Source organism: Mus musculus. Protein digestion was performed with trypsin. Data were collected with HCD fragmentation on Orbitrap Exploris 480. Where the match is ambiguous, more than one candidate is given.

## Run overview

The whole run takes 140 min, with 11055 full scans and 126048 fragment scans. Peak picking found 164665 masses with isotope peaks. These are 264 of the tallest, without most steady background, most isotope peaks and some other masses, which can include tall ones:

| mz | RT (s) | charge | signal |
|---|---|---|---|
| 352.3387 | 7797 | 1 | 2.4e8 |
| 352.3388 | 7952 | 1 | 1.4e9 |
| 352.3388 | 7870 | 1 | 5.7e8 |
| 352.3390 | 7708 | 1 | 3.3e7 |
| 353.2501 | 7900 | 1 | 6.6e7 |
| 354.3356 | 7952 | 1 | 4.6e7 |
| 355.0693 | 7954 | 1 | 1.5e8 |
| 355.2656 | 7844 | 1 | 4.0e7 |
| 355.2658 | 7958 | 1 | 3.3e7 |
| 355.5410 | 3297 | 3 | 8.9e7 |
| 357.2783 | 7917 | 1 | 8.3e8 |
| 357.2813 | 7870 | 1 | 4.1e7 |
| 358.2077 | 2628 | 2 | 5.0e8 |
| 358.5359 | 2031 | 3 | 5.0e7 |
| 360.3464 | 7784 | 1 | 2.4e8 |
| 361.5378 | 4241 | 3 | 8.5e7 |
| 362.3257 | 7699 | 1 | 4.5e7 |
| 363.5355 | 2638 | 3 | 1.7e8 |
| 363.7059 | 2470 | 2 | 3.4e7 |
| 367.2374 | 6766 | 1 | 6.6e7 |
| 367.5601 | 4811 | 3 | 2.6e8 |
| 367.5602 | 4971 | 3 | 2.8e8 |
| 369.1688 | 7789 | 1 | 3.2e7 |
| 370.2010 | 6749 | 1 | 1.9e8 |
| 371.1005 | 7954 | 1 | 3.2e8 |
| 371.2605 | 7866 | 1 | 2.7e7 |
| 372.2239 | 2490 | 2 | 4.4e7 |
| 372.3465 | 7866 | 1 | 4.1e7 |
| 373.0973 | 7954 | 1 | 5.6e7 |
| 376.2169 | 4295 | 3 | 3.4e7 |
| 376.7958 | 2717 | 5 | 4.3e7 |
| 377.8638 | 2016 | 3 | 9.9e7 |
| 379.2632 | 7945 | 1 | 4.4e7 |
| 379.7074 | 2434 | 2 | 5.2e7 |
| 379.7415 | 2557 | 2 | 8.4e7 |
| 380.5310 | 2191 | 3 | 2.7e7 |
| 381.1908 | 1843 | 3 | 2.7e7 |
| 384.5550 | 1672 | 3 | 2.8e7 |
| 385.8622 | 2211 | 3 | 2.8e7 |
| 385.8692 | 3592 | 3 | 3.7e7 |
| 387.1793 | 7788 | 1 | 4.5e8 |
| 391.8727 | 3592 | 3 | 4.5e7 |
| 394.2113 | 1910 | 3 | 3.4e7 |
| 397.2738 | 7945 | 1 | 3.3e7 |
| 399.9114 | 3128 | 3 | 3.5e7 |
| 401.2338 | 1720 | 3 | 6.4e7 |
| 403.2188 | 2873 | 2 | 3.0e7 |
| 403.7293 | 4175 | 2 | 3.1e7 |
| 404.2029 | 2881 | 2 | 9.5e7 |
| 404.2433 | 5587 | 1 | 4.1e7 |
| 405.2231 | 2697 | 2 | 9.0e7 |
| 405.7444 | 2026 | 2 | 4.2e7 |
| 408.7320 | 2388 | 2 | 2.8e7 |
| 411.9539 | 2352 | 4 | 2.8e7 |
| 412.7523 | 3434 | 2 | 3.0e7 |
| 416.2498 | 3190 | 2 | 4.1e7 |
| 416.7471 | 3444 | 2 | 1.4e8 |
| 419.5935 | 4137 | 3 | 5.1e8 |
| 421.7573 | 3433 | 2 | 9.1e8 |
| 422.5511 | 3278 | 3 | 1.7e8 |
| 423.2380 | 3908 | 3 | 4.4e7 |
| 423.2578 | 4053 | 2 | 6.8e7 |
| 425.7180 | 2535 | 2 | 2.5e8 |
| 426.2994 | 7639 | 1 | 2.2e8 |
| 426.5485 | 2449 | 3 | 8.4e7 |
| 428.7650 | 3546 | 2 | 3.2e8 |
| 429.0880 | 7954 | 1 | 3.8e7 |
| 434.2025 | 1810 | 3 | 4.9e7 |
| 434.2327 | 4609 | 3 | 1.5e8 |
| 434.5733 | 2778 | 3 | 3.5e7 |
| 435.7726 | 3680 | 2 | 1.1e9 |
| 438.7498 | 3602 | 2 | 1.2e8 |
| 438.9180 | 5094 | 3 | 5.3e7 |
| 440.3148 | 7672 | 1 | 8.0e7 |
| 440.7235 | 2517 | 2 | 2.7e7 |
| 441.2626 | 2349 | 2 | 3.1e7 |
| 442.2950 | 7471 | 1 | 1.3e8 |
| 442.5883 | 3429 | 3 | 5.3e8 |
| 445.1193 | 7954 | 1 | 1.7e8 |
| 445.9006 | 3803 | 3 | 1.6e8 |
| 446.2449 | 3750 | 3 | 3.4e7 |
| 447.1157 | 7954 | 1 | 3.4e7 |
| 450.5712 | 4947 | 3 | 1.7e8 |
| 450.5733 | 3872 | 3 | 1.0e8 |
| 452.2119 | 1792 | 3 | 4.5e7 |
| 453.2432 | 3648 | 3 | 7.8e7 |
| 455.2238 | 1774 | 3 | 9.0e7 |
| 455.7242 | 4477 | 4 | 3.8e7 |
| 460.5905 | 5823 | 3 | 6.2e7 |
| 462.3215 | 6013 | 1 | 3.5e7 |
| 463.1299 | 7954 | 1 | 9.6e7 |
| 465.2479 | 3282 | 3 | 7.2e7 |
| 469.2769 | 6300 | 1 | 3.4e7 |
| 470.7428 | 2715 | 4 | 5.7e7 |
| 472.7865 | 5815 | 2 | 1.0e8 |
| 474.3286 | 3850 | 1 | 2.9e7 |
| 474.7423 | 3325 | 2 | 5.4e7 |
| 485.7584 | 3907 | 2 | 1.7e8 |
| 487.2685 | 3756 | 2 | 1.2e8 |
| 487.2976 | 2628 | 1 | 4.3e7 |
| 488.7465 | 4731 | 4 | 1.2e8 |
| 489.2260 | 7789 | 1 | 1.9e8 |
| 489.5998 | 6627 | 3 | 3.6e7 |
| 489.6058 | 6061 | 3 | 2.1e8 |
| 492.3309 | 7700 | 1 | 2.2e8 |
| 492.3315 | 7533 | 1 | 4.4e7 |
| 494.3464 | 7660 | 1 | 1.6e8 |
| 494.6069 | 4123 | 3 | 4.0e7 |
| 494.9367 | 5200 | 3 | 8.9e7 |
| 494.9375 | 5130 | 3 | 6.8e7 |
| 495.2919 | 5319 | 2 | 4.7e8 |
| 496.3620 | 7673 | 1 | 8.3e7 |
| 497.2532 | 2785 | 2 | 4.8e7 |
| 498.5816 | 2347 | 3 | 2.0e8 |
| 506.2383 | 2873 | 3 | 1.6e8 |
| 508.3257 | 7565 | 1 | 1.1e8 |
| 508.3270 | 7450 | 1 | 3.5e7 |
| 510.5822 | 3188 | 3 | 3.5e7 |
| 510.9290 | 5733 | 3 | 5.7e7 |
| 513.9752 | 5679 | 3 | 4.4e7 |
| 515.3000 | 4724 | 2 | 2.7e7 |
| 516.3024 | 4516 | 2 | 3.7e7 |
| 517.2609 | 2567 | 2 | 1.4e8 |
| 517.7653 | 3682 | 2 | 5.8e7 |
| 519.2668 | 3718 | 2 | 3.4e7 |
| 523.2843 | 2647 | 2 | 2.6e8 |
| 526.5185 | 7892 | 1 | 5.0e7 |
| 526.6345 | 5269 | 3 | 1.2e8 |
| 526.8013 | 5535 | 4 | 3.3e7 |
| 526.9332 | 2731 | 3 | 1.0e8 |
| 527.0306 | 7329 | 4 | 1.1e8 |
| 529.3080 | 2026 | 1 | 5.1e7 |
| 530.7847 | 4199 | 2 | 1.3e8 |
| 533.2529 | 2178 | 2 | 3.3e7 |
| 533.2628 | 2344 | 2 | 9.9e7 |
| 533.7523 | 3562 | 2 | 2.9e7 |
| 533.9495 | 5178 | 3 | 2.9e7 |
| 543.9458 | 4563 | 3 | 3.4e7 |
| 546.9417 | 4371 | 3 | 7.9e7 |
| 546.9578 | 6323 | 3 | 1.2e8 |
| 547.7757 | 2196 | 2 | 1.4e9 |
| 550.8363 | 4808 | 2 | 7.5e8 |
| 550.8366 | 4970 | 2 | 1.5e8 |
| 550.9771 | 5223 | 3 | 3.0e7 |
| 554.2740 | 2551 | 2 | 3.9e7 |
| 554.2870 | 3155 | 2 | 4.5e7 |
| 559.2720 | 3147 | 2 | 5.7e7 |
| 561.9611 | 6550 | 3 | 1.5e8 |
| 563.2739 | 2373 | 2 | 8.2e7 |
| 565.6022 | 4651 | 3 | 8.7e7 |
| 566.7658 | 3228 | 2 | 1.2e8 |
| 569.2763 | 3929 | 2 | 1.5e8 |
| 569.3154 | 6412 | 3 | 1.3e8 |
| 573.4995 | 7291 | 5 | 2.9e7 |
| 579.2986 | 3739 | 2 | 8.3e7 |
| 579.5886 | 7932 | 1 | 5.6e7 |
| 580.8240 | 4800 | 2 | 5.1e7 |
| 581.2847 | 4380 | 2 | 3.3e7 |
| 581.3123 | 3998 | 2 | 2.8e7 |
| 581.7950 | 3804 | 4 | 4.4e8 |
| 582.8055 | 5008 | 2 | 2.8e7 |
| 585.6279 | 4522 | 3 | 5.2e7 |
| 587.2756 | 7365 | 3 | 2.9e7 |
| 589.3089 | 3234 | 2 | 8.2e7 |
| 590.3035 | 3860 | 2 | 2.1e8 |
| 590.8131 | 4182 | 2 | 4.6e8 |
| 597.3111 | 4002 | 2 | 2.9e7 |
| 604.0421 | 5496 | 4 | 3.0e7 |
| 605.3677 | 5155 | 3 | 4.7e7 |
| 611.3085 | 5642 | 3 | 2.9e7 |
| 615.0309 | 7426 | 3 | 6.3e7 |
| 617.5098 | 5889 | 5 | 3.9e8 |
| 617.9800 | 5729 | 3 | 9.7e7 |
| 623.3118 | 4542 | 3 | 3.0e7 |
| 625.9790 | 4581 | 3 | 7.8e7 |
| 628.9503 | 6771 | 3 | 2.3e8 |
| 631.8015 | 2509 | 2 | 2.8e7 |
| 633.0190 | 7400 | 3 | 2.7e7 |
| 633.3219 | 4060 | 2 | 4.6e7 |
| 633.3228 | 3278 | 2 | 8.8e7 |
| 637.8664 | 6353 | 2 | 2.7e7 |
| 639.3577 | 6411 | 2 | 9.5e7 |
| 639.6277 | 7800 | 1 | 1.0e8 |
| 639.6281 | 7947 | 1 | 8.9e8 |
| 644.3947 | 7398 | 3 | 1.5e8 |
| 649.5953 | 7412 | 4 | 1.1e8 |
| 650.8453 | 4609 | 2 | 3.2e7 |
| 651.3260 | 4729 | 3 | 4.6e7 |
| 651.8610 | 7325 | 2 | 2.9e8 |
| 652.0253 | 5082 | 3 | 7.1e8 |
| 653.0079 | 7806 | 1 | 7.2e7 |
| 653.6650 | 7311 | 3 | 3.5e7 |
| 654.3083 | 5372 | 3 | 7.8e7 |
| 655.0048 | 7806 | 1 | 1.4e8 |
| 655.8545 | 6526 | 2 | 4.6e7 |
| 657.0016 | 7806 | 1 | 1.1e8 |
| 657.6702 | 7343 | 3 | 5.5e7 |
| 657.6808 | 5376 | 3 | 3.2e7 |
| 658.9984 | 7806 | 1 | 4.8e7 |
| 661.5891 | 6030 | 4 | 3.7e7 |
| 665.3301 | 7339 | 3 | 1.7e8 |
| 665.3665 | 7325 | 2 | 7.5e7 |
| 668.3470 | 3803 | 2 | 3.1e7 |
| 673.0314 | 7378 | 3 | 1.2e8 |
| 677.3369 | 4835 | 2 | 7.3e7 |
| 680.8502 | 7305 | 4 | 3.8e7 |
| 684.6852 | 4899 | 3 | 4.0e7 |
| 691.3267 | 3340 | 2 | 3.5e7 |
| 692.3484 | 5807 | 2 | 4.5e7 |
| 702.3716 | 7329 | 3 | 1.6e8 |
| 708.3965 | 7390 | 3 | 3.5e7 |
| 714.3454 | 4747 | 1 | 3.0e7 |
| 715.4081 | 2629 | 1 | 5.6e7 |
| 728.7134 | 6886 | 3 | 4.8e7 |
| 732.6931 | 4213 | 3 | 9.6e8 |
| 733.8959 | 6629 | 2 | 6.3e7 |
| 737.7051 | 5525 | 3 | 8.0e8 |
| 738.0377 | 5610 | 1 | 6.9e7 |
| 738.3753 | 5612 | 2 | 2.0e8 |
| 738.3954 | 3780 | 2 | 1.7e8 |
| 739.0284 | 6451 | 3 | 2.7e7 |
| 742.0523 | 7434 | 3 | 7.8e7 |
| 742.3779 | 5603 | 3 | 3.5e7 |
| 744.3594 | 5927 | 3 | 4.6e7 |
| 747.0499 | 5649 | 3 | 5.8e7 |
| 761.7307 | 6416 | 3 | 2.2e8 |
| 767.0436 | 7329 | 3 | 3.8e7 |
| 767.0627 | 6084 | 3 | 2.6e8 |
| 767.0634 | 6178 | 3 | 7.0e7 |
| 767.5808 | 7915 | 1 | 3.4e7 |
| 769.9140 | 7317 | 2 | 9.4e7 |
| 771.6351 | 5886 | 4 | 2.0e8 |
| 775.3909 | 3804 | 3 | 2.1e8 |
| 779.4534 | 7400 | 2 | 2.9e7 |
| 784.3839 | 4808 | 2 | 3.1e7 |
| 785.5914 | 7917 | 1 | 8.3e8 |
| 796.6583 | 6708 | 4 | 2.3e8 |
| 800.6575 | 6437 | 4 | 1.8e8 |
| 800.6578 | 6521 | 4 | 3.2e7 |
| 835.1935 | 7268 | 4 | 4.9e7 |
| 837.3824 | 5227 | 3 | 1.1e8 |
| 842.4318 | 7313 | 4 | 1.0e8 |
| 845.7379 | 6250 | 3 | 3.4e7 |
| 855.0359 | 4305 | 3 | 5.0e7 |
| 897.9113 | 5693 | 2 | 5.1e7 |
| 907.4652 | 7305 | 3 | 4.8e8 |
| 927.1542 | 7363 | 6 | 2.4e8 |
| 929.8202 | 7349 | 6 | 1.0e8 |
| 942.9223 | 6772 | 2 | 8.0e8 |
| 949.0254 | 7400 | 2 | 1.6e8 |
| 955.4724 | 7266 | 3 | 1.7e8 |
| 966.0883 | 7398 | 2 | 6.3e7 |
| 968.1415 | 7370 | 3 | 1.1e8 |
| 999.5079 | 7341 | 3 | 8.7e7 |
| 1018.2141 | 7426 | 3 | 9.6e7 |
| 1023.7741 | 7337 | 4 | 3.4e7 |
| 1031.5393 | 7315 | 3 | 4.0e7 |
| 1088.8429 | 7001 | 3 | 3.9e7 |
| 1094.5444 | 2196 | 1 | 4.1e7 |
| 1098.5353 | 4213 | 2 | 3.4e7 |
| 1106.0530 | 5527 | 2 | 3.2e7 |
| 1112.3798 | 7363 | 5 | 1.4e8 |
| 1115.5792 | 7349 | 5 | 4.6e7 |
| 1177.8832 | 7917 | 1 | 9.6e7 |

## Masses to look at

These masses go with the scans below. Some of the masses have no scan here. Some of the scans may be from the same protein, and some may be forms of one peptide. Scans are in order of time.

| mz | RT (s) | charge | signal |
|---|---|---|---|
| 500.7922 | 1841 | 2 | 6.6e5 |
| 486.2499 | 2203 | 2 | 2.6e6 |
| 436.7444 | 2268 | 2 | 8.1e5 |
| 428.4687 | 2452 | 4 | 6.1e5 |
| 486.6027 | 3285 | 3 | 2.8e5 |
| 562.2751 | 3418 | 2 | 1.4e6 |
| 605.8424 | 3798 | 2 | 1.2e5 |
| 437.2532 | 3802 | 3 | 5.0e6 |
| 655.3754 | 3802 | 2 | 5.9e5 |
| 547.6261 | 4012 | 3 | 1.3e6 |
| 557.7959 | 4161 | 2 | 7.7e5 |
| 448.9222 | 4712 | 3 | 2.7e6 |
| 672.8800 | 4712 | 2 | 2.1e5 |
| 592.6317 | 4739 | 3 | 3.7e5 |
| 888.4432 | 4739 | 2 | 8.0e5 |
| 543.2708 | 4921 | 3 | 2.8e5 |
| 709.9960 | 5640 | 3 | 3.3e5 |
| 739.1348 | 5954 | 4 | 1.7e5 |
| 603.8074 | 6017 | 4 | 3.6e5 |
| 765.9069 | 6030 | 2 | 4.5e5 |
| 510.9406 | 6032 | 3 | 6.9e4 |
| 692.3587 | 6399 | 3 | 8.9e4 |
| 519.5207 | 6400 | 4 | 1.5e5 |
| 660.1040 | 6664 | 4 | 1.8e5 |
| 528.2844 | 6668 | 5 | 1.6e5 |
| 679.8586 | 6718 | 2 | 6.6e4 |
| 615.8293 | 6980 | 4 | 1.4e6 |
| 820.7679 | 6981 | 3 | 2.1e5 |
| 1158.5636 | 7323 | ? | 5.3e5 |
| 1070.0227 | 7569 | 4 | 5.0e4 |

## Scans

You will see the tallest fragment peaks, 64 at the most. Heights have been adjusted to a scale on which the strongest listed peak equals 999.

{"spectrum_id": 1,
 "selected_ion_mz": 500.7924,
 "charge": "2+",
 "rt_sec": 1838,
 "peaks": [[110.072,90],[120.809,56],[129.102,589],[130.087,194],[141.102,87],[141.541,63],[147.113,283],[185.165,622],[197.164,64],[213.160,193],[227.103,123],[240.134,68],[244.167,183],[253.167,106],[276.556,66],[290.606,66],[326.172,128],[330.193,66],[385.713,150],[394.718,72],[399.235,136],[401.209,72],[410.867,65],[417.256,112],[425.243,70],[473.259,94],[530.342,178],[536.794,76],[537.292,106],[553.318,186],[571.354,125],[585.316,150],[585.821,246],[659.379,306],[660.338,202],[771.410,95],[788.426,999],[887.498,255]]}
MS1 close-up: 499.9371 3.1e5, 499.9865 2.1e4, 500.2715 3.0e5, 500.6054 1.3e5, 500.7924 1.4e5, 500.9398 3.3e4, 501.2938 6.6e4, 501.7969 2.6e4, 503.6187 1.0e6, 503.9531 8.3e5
Peak assignments: 788.43 (y6), 185.17 (a2), 129.10 (y1-H2O), 659.38 (y5), 147.11 (y1), 887.50 (y7), 130.09 (y1-NH3), 213.16 (b2), 530.34 (y4), 385.71 (y6-H2O(2+)), 417.26 (y3), 771.41 (y6-NH3), 394.72 (y6(2+)), 330.19 (y5(2+))
Likeliest peptide: IVEEINRK - secure, 99%

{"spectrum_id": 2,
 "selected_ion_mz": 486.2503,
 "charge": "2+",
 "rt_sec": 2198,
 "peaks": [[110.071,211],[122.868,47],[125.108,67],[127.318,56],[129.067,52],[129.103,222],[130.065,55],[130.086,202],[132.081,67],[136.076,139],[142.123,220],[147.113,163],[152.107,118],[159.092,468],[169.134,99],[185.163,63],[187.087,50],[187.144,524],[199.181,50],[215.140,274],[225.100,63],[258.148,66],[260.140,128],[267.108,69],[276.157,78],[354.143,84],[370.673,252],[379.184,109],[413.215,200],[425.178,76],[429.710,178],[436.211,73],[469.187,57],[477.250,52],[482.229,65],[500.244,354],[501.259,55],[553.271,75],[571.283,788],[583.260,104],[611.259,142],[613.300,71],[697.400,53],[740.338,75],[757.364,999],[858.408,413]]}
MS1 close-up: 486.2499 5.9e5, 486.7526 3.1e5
Peak assignments: 757.36 (y6), 571.28 (y5), 187.14 (a2), 159.09 (imm. W), 500.24 (y4), 215.14 (b2), 370.67 (y6-NH3(2+)), 129.10 (y1-H2O), 110.07 (imm. H), 130.09 (y1-NH3), 413.22 (y3), 147.11 (y1), 379.18 (y6(2+)), 354.14 (internal SHE), 276.16 (y2), 425.18 (internal ASHE), 553.27 (y5-H2O), 740.34 (y6-NH3), 267.11 (internal HE), 258.15 (y2-H2O), 482.23 (y4-H2O), 225.10 (internal SH), 477.25 (parent-H2O(2+))
Likeliest peptide: TLWASHEK - probable, 95%

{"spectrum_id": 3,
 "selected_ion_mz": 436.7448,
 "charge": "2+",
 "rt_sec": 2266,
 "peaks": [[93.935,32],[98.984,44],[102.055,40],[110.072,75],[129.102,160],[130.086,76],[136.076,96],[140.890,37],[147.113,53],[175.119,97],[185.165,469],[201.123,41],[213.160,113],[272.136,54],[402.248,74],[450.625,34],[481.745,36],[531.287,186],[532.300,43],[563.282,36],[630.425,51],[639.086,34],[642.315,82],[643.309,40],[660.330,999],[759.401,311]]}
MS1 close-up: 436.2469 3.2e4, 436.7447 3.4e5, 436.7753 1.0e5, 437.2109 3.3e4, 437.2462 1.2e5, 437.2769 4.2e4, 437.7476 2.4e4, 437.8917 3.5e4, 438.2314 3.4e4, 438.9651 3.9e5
Against scan 1, this peptide measures about 128.10 Da lighter. The peaks in common include scan 1's b2. Shifted by that mass: scan 1's y4 to 402.25 (y3 here), y5 to 531.29 (y4 here), y6 to 660.33 (y5 here), y7 to 759.40 (y6 here).
Peak assignments: 660.33 (y5), 185.17 (a2), 759.40 (y6), 531.29 (y4), 213.16 (b2), 175.12 (y1), 642.32 (y5-H2O), 402.25 (y3), 272.14 (y2-NH3), 643.31 (y5-NH3), 102.06 (imm. E)
Likeliest peptide: IVEEINR - secure, 98%

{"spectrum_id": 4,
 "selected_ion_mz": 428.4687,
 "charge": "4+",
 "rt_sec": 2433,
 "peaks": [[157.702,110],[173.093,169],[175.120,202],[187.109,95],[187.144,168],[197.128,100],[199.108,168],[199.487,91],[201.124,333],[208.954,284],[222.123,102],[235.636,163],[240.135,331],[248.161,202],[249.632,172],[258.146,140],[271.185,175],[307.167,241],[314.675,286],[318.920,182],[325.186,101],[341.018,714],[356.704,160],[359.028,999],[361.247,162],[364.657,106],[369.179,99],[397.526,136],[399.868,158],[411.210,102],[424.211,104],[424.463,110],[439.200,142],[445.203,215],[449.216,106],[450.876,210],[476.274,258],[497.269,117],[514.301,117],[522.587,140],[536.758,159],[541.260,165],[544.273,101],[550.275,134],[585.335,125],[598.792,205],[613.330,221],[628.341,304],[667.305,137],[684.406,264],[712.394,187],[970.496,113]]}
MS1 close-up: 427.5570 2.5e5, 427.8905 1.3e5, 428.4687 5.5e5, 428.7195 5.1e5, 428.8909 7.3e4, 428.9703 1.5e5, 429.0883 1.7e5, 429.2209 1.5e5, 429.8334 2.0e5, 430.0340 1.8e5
Peak assignments: 240.14 (b2-H2O), 476.27 (y4), 307.17 (y5(2+)), 613.33 (y5), 450.88 (b11(3+)), 598.79 (y10(2+)), 248.16 (y2), 712.39 (y6), 249.63 (b4-NH3(2+)), 541.26 (b9-NH3(2+)), 361.25 (y3), 356.70 (y6(2+)), 258.15 (b2), 667.31 (b11-NH3(2+)), 550.28 (y9(2+)), 497.27 (b4-H2O), 970.50 (y8), 424.46 (parent-NH3(4+) iso1), 424.21 (parent-NH3(4+))
Likeliest peptide: KEKEPEEEVHDLTK - secure, 99%

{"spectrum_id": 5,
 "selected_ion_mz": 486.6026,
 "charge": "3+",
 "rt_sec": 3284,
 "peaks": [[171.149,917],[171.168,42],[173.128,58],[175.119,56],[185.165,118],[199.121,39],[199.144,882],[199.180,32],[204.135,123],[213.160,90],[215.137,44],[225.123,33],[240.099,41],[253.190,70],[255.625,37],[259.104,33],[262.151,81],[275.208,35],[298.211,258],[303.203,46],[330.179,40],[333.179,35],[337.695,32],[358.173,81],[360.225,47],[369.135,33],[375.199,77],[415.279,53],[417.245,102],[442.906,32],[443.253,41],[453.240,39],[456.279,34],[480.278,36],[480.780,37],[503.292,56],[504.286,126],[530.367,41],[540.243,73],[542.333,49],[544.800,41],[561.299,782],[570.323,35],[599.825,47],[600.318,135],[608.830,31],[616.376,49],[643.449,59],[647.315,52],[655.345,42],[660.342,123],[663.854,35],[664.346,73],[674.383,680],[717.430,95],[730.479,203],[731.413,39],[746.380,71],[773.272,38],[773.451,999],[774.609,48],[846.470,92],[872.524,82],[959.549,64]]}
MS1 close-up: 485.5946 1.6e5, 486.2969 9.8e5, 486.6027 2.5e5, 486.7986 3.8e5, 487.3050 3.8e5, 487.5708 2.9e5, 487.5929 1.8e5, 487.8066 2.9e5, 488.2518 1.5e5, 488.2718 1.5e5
Peak assignments: 600.32 (y10-NH3(2+)), 717.43 (y6), 846.47 (y7), 358.17 (y3-NH3), 375.20 (y3), 664.35 (y11-NH3(2+)), 959.55 (y8), 175.12 (y1), 503.29 (y4), 616.38 (y5), 599.83 (y10-H2O(2+)), 544.80 (y9(2+)), 480.78 (y8(2+) iso1), 480.28 (y8(2+)), 663.85 (y11-H2O(2+)), 225.12 (b2-NH3), 608.83 (y10(2+))
Likeliest peptide: LQQEIETLKAER - probable, 90%
Likely also present: VVVLGSGGVGK, charge 2, m/z 486.30; its peaks: 199.14 (b2), 204.14 (y2), 298.21 (b3), 303.20 (y3), 360.23 (y4), 417.25 (y5), 561.30 (y7), 674.38 (y8), 773.45 (y9), 872.52 (y10)

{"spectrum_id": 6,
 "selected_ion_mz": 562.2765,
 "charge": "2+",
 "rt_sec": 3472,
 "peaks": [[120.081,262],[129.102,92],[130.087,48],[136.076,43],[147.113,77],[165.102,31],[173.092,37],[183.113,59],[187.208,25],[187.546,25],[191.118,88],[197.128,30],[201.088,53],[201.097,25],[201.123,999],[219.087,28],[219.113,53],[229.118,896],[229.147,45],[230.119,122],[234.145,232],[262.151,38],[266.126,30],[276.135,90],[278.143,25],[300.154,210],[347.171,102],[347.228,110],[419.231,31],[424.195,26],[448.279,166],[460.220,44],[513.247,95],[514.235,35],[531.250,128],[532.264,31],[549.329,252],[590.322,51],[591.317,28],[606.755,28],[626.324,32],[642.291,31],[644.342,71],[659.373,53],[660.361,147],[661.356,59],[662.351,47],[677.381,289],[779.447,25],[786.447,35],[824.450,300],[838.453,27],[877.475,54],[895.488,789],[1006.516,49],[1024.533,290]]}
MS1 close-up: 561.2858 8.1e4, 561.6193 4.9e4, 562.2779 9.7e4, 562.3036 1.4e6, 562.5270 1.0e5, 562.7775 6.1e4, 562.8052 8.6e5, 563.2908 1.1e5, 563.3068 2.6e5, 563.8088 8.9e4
Peak assignments: nothing assigned
Likeliest peptide: no peptide assigned
Some peaks fit a peptide that may have been co-isolated: VEAFQTTISK, charge 2, m/z 562.30; its peaks: 147.11 (y1), 229.12 (b2), 234.15 (y2), 300.15 (b3), 347.23 (y3), 448.28 (y4), 677.38 (y6), 824.45 (y7), 895.49 (y8), 1024.53 (y9)

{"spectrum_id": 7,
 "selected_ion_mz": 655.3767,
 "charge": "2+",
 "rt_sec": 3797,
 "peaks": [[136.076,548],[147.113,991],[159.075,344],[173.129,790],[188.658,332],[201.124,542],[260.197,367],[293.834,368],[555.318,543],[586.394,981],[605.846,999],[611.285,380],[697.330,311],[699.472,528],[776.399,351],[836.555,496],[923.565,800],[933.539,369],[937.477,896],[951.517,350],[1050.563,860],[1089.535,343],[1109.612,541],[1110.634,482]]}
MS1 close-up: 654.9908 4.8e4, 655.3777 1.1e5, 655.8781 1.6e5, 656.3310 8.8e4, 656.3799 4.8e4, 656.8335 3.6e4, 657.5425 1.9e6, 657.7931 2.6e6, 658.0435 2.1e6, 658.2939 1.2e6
Peak assignments: 605.85 (y12(2+)), 147.11 (y1), 586.39 (y6), 937.48 (b10), 1050.56 (b11), 923.57 (y9), 173.13 (a2), 555.32 (y11(2+)), 201.12 (b2), 1109.61 (y11), 699.47 (y7), 611.29 (b6), 260.20 (y2), 159.08 (internal TG)
Likeliest peptide: VTGESHIGGVLLK - secure, 99%

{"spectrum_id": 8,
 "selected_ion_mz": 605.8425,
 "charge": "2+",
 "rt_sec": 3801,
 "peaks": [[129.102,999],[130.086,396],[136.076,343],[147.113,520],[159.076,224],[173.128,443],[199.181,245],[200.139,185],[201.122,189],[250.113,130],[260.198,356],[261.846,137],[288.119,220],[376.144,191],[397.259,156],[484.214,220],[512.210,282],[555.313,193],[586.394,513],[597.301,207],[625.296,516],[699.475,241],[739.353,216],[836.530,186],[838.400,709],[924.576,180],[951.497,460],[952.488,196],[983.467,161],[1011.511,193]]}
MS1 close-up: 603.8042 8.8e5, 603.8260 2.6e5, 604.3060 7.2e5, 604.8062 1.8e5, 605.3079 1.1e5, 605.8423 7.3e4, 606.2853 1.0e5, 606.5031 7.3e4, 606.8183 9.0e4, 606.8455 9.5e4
Relative to scan 7, the neutral mass is about 99.07 Da lighter. Shared peaks include that scan's y1, y2, y6, y7 and y11(2+). Moved by the same mass: that scan's b6 to 512.21 (b5 here), b10 to 838.40 (b9 here), b11 to 951.50 (b10 here).
Peak assignments: 129.10 (y1-H2O), 838.40 (b9), 147.11 (y1), 625.30 (b6), 586.39 (y6), 951.50 (b10), 130.09 (y1-NH3), 260.20 (y2), 512.21 (b5), 699.48 (y7), 159.08 (b2), 484.21 (a5), 288.12 (b3), 597.30 (a6), 555.31 (y11(2+)), 836.53 (y8)
Likeliest peptide: TGESHIGGVLLK - secure, 99%

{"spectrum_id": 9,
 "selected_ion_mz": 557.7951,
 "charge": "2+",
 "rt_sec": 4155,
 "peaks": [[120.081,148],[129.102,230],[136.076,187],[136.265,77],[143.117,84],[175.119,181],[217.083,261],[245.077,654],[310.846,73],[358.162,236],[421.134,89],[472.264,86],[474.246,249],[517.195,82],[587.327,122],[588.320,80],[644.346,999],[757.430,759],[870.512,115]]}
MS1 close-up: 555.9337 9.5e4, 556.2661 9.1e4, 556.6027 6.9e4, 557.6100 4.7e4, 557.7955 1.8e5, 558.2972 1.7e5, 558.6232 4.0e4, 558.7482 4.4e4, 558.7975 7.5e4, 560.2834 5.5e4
Peak assignments: 644.35 (y6), 757.43 (y7), 245.08 (b2), 217.08 (a2), 474.25 (y4), 358.16 (b3), 175.12 (y1), 587.33 (y5), 870.51 (y8)
Likeliest peptide: DEILGIANNR - secure, 99%

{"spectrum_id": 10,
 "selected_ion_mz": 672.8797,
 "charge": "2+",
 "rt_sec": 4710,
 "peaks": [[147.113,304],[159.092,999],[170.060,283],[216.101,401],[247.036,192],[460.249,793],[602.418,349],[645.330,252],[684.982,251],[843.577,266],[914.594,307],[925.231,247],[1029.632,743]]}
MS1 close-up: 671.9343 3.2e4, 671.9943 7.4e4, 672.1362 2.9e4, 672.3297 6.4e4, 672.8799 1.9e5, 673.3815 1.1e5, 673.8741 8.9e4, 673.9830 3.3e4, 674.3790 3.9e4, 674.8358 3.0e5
Peak assignments: 159.09 (imm. W), 1029.63 (y9), 602.42 (y5), 914.59 (y8), 147.11 (y1), 843.58 (y7)
Likeliest peptide: WEDAQITLLKK - secure, 99%

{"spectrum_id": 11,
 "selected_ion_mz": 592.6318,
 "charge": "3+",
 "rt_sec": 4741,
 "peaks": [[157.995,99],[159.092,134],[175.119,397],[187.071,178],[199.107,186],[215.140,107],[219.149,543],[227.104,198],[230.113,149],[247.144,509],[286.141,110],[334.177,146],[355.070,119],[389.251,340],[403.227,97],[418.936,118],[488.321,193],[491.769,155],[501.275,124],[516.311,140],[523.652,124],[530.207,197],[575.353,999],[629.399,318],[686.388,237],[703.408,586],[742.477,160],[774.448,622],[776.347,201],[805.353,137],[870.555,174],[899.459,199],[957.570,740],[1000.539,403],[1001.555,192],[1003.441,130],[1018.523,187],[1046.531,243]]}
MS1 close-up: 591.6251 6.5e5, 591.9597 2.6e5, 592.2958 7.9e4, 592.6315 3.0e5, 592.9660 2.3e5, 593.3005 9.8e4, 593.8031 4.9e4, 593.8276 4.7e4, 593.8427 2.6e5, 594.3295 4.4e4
Peak assignments: 575.35 (y5), 774.45 (y7), 703.41 (y6), 219.15 (a2), 247.14 (b2), 1000.54 (y9), 175.12 (y1), 389.25 (y3), 686.39 (y6-NH3), 776.35 (b7), 227.10 (internal PE), 488.32 (y4), 199.11 (internal PE-CO), 187.07 (internal GE), 491.77 (y9-H2O(2+)), 286.14 (internal VGE), 215.14 (internal TL)
Likeliest peptide: VFVGEEDPEAQSVTLR - secure, 99%

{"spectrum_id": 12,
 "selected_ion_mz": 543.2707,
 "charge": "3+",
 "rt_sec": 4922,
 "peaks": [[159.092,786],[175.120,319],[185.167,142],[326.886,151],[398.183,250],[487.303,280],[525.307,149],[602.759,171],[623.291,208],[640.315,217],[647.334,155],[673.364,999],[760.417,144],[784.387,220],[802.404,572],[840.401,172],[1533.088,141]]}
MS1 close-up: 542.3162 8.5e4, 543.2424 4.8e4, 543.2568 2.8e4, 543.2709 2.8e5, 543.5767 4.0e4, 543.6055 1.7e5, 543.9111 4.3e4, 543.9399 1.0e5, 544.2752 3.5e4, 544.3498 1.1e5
Peak assignments: 673.36 (y6), 159.09 (imm. W), 802.40 (y7), 175.12 (y1), 487.30 (y4), 398.18 (internal PGGW), 784.39 (y7-H2O), 640.32 (b6), 623.29 (b6-NH3)
Likeliest peptide: KNPGGWWEGELQAR - probable, 90%

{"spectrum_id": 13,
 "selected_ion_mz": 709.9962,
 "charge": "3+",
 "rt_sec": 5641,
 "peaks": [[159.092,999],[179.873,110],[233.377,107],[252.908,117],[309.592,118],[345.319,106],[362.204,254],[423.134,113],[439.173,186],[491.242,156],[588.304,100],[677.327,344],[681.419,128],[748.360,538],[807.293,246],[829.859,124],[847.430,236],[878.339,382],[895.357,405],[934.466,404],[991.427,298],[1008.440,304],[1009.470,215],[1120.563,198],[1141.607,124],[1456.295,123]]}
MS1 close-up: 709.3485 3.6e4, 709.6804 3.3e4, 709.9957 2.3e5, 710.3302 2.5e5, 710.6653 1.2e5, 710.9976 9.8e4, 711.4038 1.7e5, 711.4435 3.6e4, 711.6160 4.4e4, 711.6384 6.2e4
Peak assignments: 159.09 (imm. W), 748.36 (y6), 895.36 (b8), 934.47 (y8), 878.34 (b8-NH3), 677.33 (y5), 1008.44 (b9), 991.43 (b17(2+)), 362.20 (y3), 807.29 (b7-NH3), 847.43 (y7), 439.17 (b8-H2O(2+)), 491.24 (y4)
Likeliest peptide: QEQAHDDAIWSVAWETNK - secure, 99%

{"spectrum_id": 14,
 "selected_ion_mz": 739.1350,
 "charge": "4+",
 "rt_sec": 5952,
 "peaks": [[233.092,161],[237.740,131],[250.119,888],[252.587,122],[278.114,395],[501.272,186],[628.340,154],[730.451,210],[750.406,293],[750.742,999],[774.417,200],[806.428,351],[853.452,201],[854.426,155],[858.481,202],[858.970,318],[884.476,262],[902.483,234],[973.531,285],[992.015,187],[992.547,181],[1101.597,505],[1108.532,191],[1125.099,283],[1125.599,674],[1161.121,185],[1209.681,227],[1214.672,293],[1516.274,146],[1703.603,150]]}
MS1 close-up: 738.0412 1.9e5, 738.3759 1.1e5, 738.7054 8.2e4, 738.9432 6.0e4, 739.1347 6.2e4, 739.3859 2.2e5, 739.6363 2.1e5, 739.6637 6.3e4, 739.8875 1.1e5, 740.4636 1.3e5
Peak assignments: 250.12 (a2), 1125.60 (y21(2+) iso1), 1101.60 (y10), 278.11 (b2), 806.43 (y23(3+)), 750.41 (y21(3+)), 1214.67 (y11), 973.53 (y9), 1125.10 (y21(2+)), 884.48 (y8-H2O), 902.48 (y8), 730.45 (y6), 858.48 (y16(2+))
Likeliest peptide: NYTGTPAPGLHEGPPLHIQAGDTVELLR - probable, 90%

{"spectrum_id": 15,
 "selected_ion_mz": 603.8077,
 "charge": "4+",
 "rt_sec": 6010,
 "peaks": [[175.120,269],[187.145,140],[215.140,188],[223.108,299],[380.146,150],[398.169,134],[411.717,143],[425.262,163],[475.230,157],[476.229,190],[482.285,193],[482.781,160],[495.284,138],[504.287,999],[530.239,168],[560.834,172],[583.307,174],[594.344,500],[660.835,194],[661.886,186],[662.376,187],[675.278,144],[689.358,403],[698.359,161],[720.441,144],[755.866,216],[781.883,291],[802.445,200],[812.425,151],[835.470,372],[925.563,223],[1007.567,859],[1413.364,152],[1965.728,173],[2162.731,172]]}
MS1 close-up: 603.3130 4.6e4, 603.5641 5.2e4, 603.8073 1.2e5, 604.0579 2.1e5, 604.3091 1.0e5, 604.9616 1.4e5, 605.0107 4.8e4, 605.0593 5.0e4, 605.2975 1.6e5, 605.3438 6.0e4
Peak assignments: 504.29 (y8(2+)), 1007.57 (y8), 175.12 (y1), 661.89 (y11(2+)), 560.83 (y9(2+)), 425.26 (y3), 495.28 (y8-H2O(2+))
Likeliest peptide: GSAPSDM[+15.9949]LDSLTTIPELKDHLR - uncertain, 60%

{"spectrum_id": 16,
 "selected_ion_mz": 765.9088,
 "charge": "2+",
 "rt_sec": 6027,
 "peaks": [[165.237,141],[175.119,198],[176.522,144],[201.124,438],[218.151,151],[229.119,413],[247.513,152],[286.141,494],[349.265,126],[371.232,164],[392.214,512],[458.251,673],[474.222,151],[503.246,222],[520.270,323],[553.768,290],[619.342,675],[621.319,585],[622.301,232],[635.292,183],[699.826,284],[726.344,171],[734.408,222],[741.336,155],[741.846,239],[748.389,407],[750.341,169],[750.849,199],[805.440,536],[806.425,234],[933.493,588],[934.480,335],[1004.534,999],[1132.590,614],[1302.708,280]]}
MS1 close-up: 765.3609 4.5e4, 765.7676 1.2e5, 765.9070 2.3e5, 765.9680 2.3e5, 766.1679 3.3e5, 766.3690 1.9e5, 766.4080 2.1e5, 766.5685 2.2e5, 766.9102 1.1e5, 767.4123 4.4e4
Peak assignments: 1004.53 (y8), 458.25 (y3), 1132.59 (y9), 933.49 (y7), 621.32 (y4), 805.44 (y6), 286.14 (b3), 201.12 (a2), 229.12 (b2), 1302.71 (y11), 734.41 (y5), 175.12 (y1)
Likeliest peptide: VEGLQAQALYPWR - secure, 99%

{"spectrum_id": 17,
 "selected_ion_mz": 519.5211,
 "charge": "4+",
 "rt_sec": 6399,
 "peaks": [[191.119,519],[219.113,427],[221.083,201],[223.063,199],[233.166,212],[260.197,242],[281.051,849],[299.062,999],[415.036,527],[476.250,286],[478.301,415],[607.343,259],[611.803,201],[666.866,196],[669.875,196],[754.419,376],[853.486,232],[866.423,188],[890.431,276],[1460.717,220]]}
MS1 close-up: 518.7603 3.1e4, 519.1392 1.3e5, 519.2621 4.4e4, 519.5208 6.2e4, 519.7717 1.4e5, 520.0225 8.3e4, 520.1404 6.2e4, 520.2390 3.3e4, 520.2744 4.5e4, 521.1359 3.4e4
Peak assignments: 191.12 (a2), 219.11 (b2), 478.30 (y4), 754.42 (y6), 607.34 (y5), 260.20 (y2), 853.49 (y7), 611.80 (b11(2+))
Likeliest peptide: AFLSTHPHTETVFEAFLK - probable, 90%

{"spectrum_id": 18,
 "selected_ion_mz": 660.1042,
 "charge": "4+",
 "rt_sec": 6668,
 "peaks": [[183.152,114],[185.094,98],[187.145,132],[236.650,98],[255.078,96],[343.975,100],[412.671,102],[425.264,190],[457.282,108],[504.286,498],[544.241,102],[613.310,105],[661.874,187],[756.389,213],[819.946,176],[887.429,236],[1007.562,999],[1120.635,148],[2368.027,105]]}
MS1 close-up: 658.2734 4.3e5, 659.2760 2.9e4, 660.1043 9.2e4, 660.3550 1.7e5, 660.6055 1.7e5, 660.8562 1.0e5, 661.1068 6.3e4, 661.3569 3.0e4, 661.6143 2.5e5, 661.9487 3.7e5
Peak assignments: 1007.56 (y8), 504.29 (y8(2+)), 887.43 (b9), 756.39 (b8), 425.26 (y3), 661.87 (y11(2+)), 544.24 (internal PSDML)
Likeliest peptide: LKGSAPSDMLDSLTTIPELKDHLR - probable, 90%

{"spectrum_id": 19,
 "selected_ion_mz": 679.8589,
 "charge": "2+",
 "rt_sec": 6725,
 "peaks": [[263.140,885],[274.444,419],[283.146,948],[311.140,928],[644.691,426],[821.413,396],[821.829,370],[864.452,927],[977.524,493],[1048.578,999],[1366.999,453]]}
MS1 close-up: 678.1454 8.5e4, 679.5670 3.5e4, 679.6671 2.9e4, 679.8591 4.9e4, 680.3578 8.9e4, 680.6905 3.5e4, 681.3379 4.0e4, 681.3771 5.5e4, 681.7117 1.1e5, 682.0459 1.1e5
Peak assignments: 1048.58 (y9), 283.15 (a2), 311.14 (b2), 864.45 (y7), 977.52 (y8)
Likeliest peptide: YFALTEFQIAR - probable, 90%

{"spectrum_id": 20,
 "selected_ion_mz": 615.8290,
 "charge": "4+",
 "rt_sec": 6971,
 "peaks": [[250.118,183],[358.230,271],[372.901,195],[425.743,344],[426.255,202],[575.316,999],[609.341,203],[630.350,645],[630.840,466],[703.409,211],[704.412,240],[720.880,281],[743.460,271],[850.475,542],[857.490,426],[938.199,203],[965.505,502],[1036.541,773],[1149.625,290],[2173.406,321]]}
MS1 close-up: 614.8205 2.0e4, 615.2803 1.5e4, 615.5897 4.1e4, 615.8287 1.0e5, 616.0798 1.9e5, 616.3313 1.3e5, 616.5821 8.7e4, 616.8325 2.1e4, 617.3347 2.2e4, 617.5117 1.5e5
Peak assignments: 575.32 (y5), 1036.54 (y9), 630.35 (b6), 850.48 (y7), 965.51 (y8), 630.84 (y11-NH3(2+)), 857.49 (b8), 425.74 (y7(2+)), 1149.63 (y10), 720.88 (y12(2+)), 703.41 (y6)
Likeliest peptide: FGIKPSINYYQLADFKDALTR - probable, 90%

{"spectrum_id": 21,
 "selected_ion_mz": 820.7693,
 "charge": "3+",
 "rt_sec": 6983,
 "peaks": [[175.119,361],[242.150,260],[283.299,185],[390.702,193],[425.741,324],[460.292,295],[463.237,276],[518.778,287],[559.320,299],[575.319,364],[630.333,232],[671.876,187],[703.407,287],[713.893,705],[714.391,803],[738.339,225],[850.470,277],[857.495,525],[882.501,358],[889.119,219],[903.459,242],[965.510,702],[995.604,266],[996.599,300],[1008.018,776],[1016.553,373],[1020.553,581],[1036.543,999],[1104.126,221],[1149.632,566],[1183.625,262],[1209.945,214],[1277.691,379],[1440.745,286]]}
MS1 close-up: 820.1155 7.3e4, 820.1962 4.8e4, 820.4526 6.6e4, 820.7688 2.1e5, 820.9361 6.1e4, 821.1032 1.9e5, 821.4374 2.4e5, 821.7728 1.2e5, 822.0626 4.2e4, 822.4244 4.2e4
The same neutral mass as scan 20, at another charge and at about the same time. The peaks in common include that scan's b8, y5, y6, y7, y7(2+), y8, y9 and y10.
Peak assignments: 1036.54 (y9), 1008.02 (y17(2+)), 965.51 (y8), 1020.55 (b9), 1149.63 (y10), 857.50 (b8), 1277.69 (y11), 575.32 (y5), 175.12 (y1), 425.74 (y7(2+)), 460.29 (y4), 518.78 (y9(2+)), 703.41 (y6), 1440.75 (y12), 850.47 (y7), 1183.63 (b10), 242.15 (internal QL), 630.33 (y11-H2O(2+))
Likeliest peptide: FGIKPSINYYQLADFKDALTR - secure, 99%

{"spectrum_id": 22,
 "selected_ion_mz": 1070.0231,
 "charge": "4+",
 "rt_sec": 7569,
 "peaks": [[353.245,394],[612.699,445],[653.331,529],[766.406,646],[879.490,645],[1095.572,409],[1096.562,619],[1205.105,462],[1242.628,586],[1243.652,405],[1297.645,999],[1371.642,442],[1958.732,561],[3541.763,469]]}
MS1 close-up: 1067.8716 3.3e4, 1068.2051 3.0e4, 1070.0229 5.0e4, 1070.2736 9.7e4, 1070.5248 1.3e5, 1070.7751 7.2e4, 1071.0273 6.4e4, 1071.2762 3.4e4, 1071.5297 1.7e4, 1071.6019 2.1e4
Peak assignments: 1297.65 (b23(2+)), 766.41 (y6), 879.49 (y7), 1242.63 (y10), 653.33 (y5), 1095.57 (y9)
Likeliest peptide: ALSQLAEVEEKIDQLHQEQAFADFYMFSELLSDYIR - uncertain, 60%

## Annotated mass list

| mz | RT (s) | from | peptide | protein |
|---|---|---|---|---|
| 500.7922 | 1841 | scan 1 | IVEEINRK | Fermt3 |
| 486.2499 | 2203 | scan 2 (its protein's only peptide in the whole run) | TLWASHEK | Shmt1 (rests on one peptide) |
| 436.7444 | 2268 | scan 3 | IVEEINR | Fermt3 (or a close relative) |
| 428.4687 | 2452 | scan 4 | KEKEPEEEVHDLTK | Fermt3 |
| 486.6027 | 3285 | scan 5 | LQQEIETLKAER | Ccdc93 |
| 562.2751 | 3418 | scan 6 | unknown | - |
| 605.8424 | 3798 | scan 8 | TGESHIGGVLLK | Fermt3 |
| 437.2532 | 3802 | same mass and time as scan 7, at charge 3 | VTGESHIGGVLLK | Fermt3 |
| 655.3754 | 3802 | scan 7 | VTGESHIGGVLLK | Fermt3 |
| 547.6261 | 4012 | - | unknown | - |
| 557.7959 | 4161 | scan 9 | DEILGIANNR | Fermt3 |
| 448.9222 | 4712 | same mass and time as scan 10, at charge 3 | WEDAQITLLKK | Snx2 |
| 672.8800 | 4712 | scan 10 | WEDAQITLLKK | Snx2 |
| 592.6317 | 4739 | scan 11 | VFVGEEDPEAQSVTLR | Fermt3 |
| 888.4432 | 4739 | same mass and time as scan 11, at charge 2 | VFVGEEDPEAQSVTLR | Fermt3 |
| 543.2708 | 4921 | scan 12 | KNPGGWWEGELQAR | Itsn1 |
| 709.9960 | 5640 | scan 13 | QEQAHDDAIWSVAWETNK | Skic8 |
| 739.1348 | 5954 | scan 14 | NYTGTPAPGLHEGPPLHIQAGDTVELLR | Vav3 |
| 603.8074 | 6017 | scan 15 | GSAPSDM[+15.9949]LDSLTTIPELKDHLR (uncertain) | Fermt3, if the peptide is right |
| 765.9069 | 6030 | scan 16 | VEGLQAQALYPWR | Itsn1 |
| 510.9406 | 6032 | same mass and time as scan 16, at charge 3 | VEGLQAQALYPWR | Itsn1 |
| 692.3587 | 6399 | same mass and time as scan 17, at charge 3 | AFLSTHPHTETVFEAFLK | Trp53rka |
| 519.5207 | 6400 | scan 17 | AFLSTHPHTETVFEAFLK | Trp53rka |
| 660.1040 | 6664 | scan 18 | LKGSAPSDMLDSLTTIPELKDHLR | Fermt3 |
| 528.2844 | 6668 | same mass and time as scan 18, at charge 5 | LKGSAPSDMLDSLTTIPELKDHLR | Fermt3 |
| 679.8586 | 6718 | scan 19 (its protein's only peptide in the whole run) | YFALTEFQIAR | Aim2 (rests on one peptide) |
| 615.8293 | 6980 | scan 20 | FGIKPSINYYQLADFKDALTR | Rnaset2b |
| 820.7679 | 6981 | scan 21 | FGIKPSINYYQLADFKDALTR | Rnaset2b |
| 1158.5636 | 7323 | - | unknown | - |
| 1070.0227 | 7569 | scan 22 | ALSQLAEVEEKIDQLHQEQAFADFYMFSELLSDYIR (uncertain) | Snx2, if the peptide is right |

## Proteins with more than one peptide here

- Scans 1, 3, 4, 7, 8, 9, 11 and 18: 8 peptides of Fermitin family homolog 3 (Fermt3, Q8K1B8). These scans cover residues 20-56, 153-166, 334-357 and 566-575 of its 665 residues. 1 of the peptides could also come from a close relative. Scan 15 may belong here too.
- Scans 12 and 16: 2 peptides of Intersectin-1 (Itsn1, Q9Z0R4). These scans cover residues 906-918 and 1099-1112 of its 1714 residues.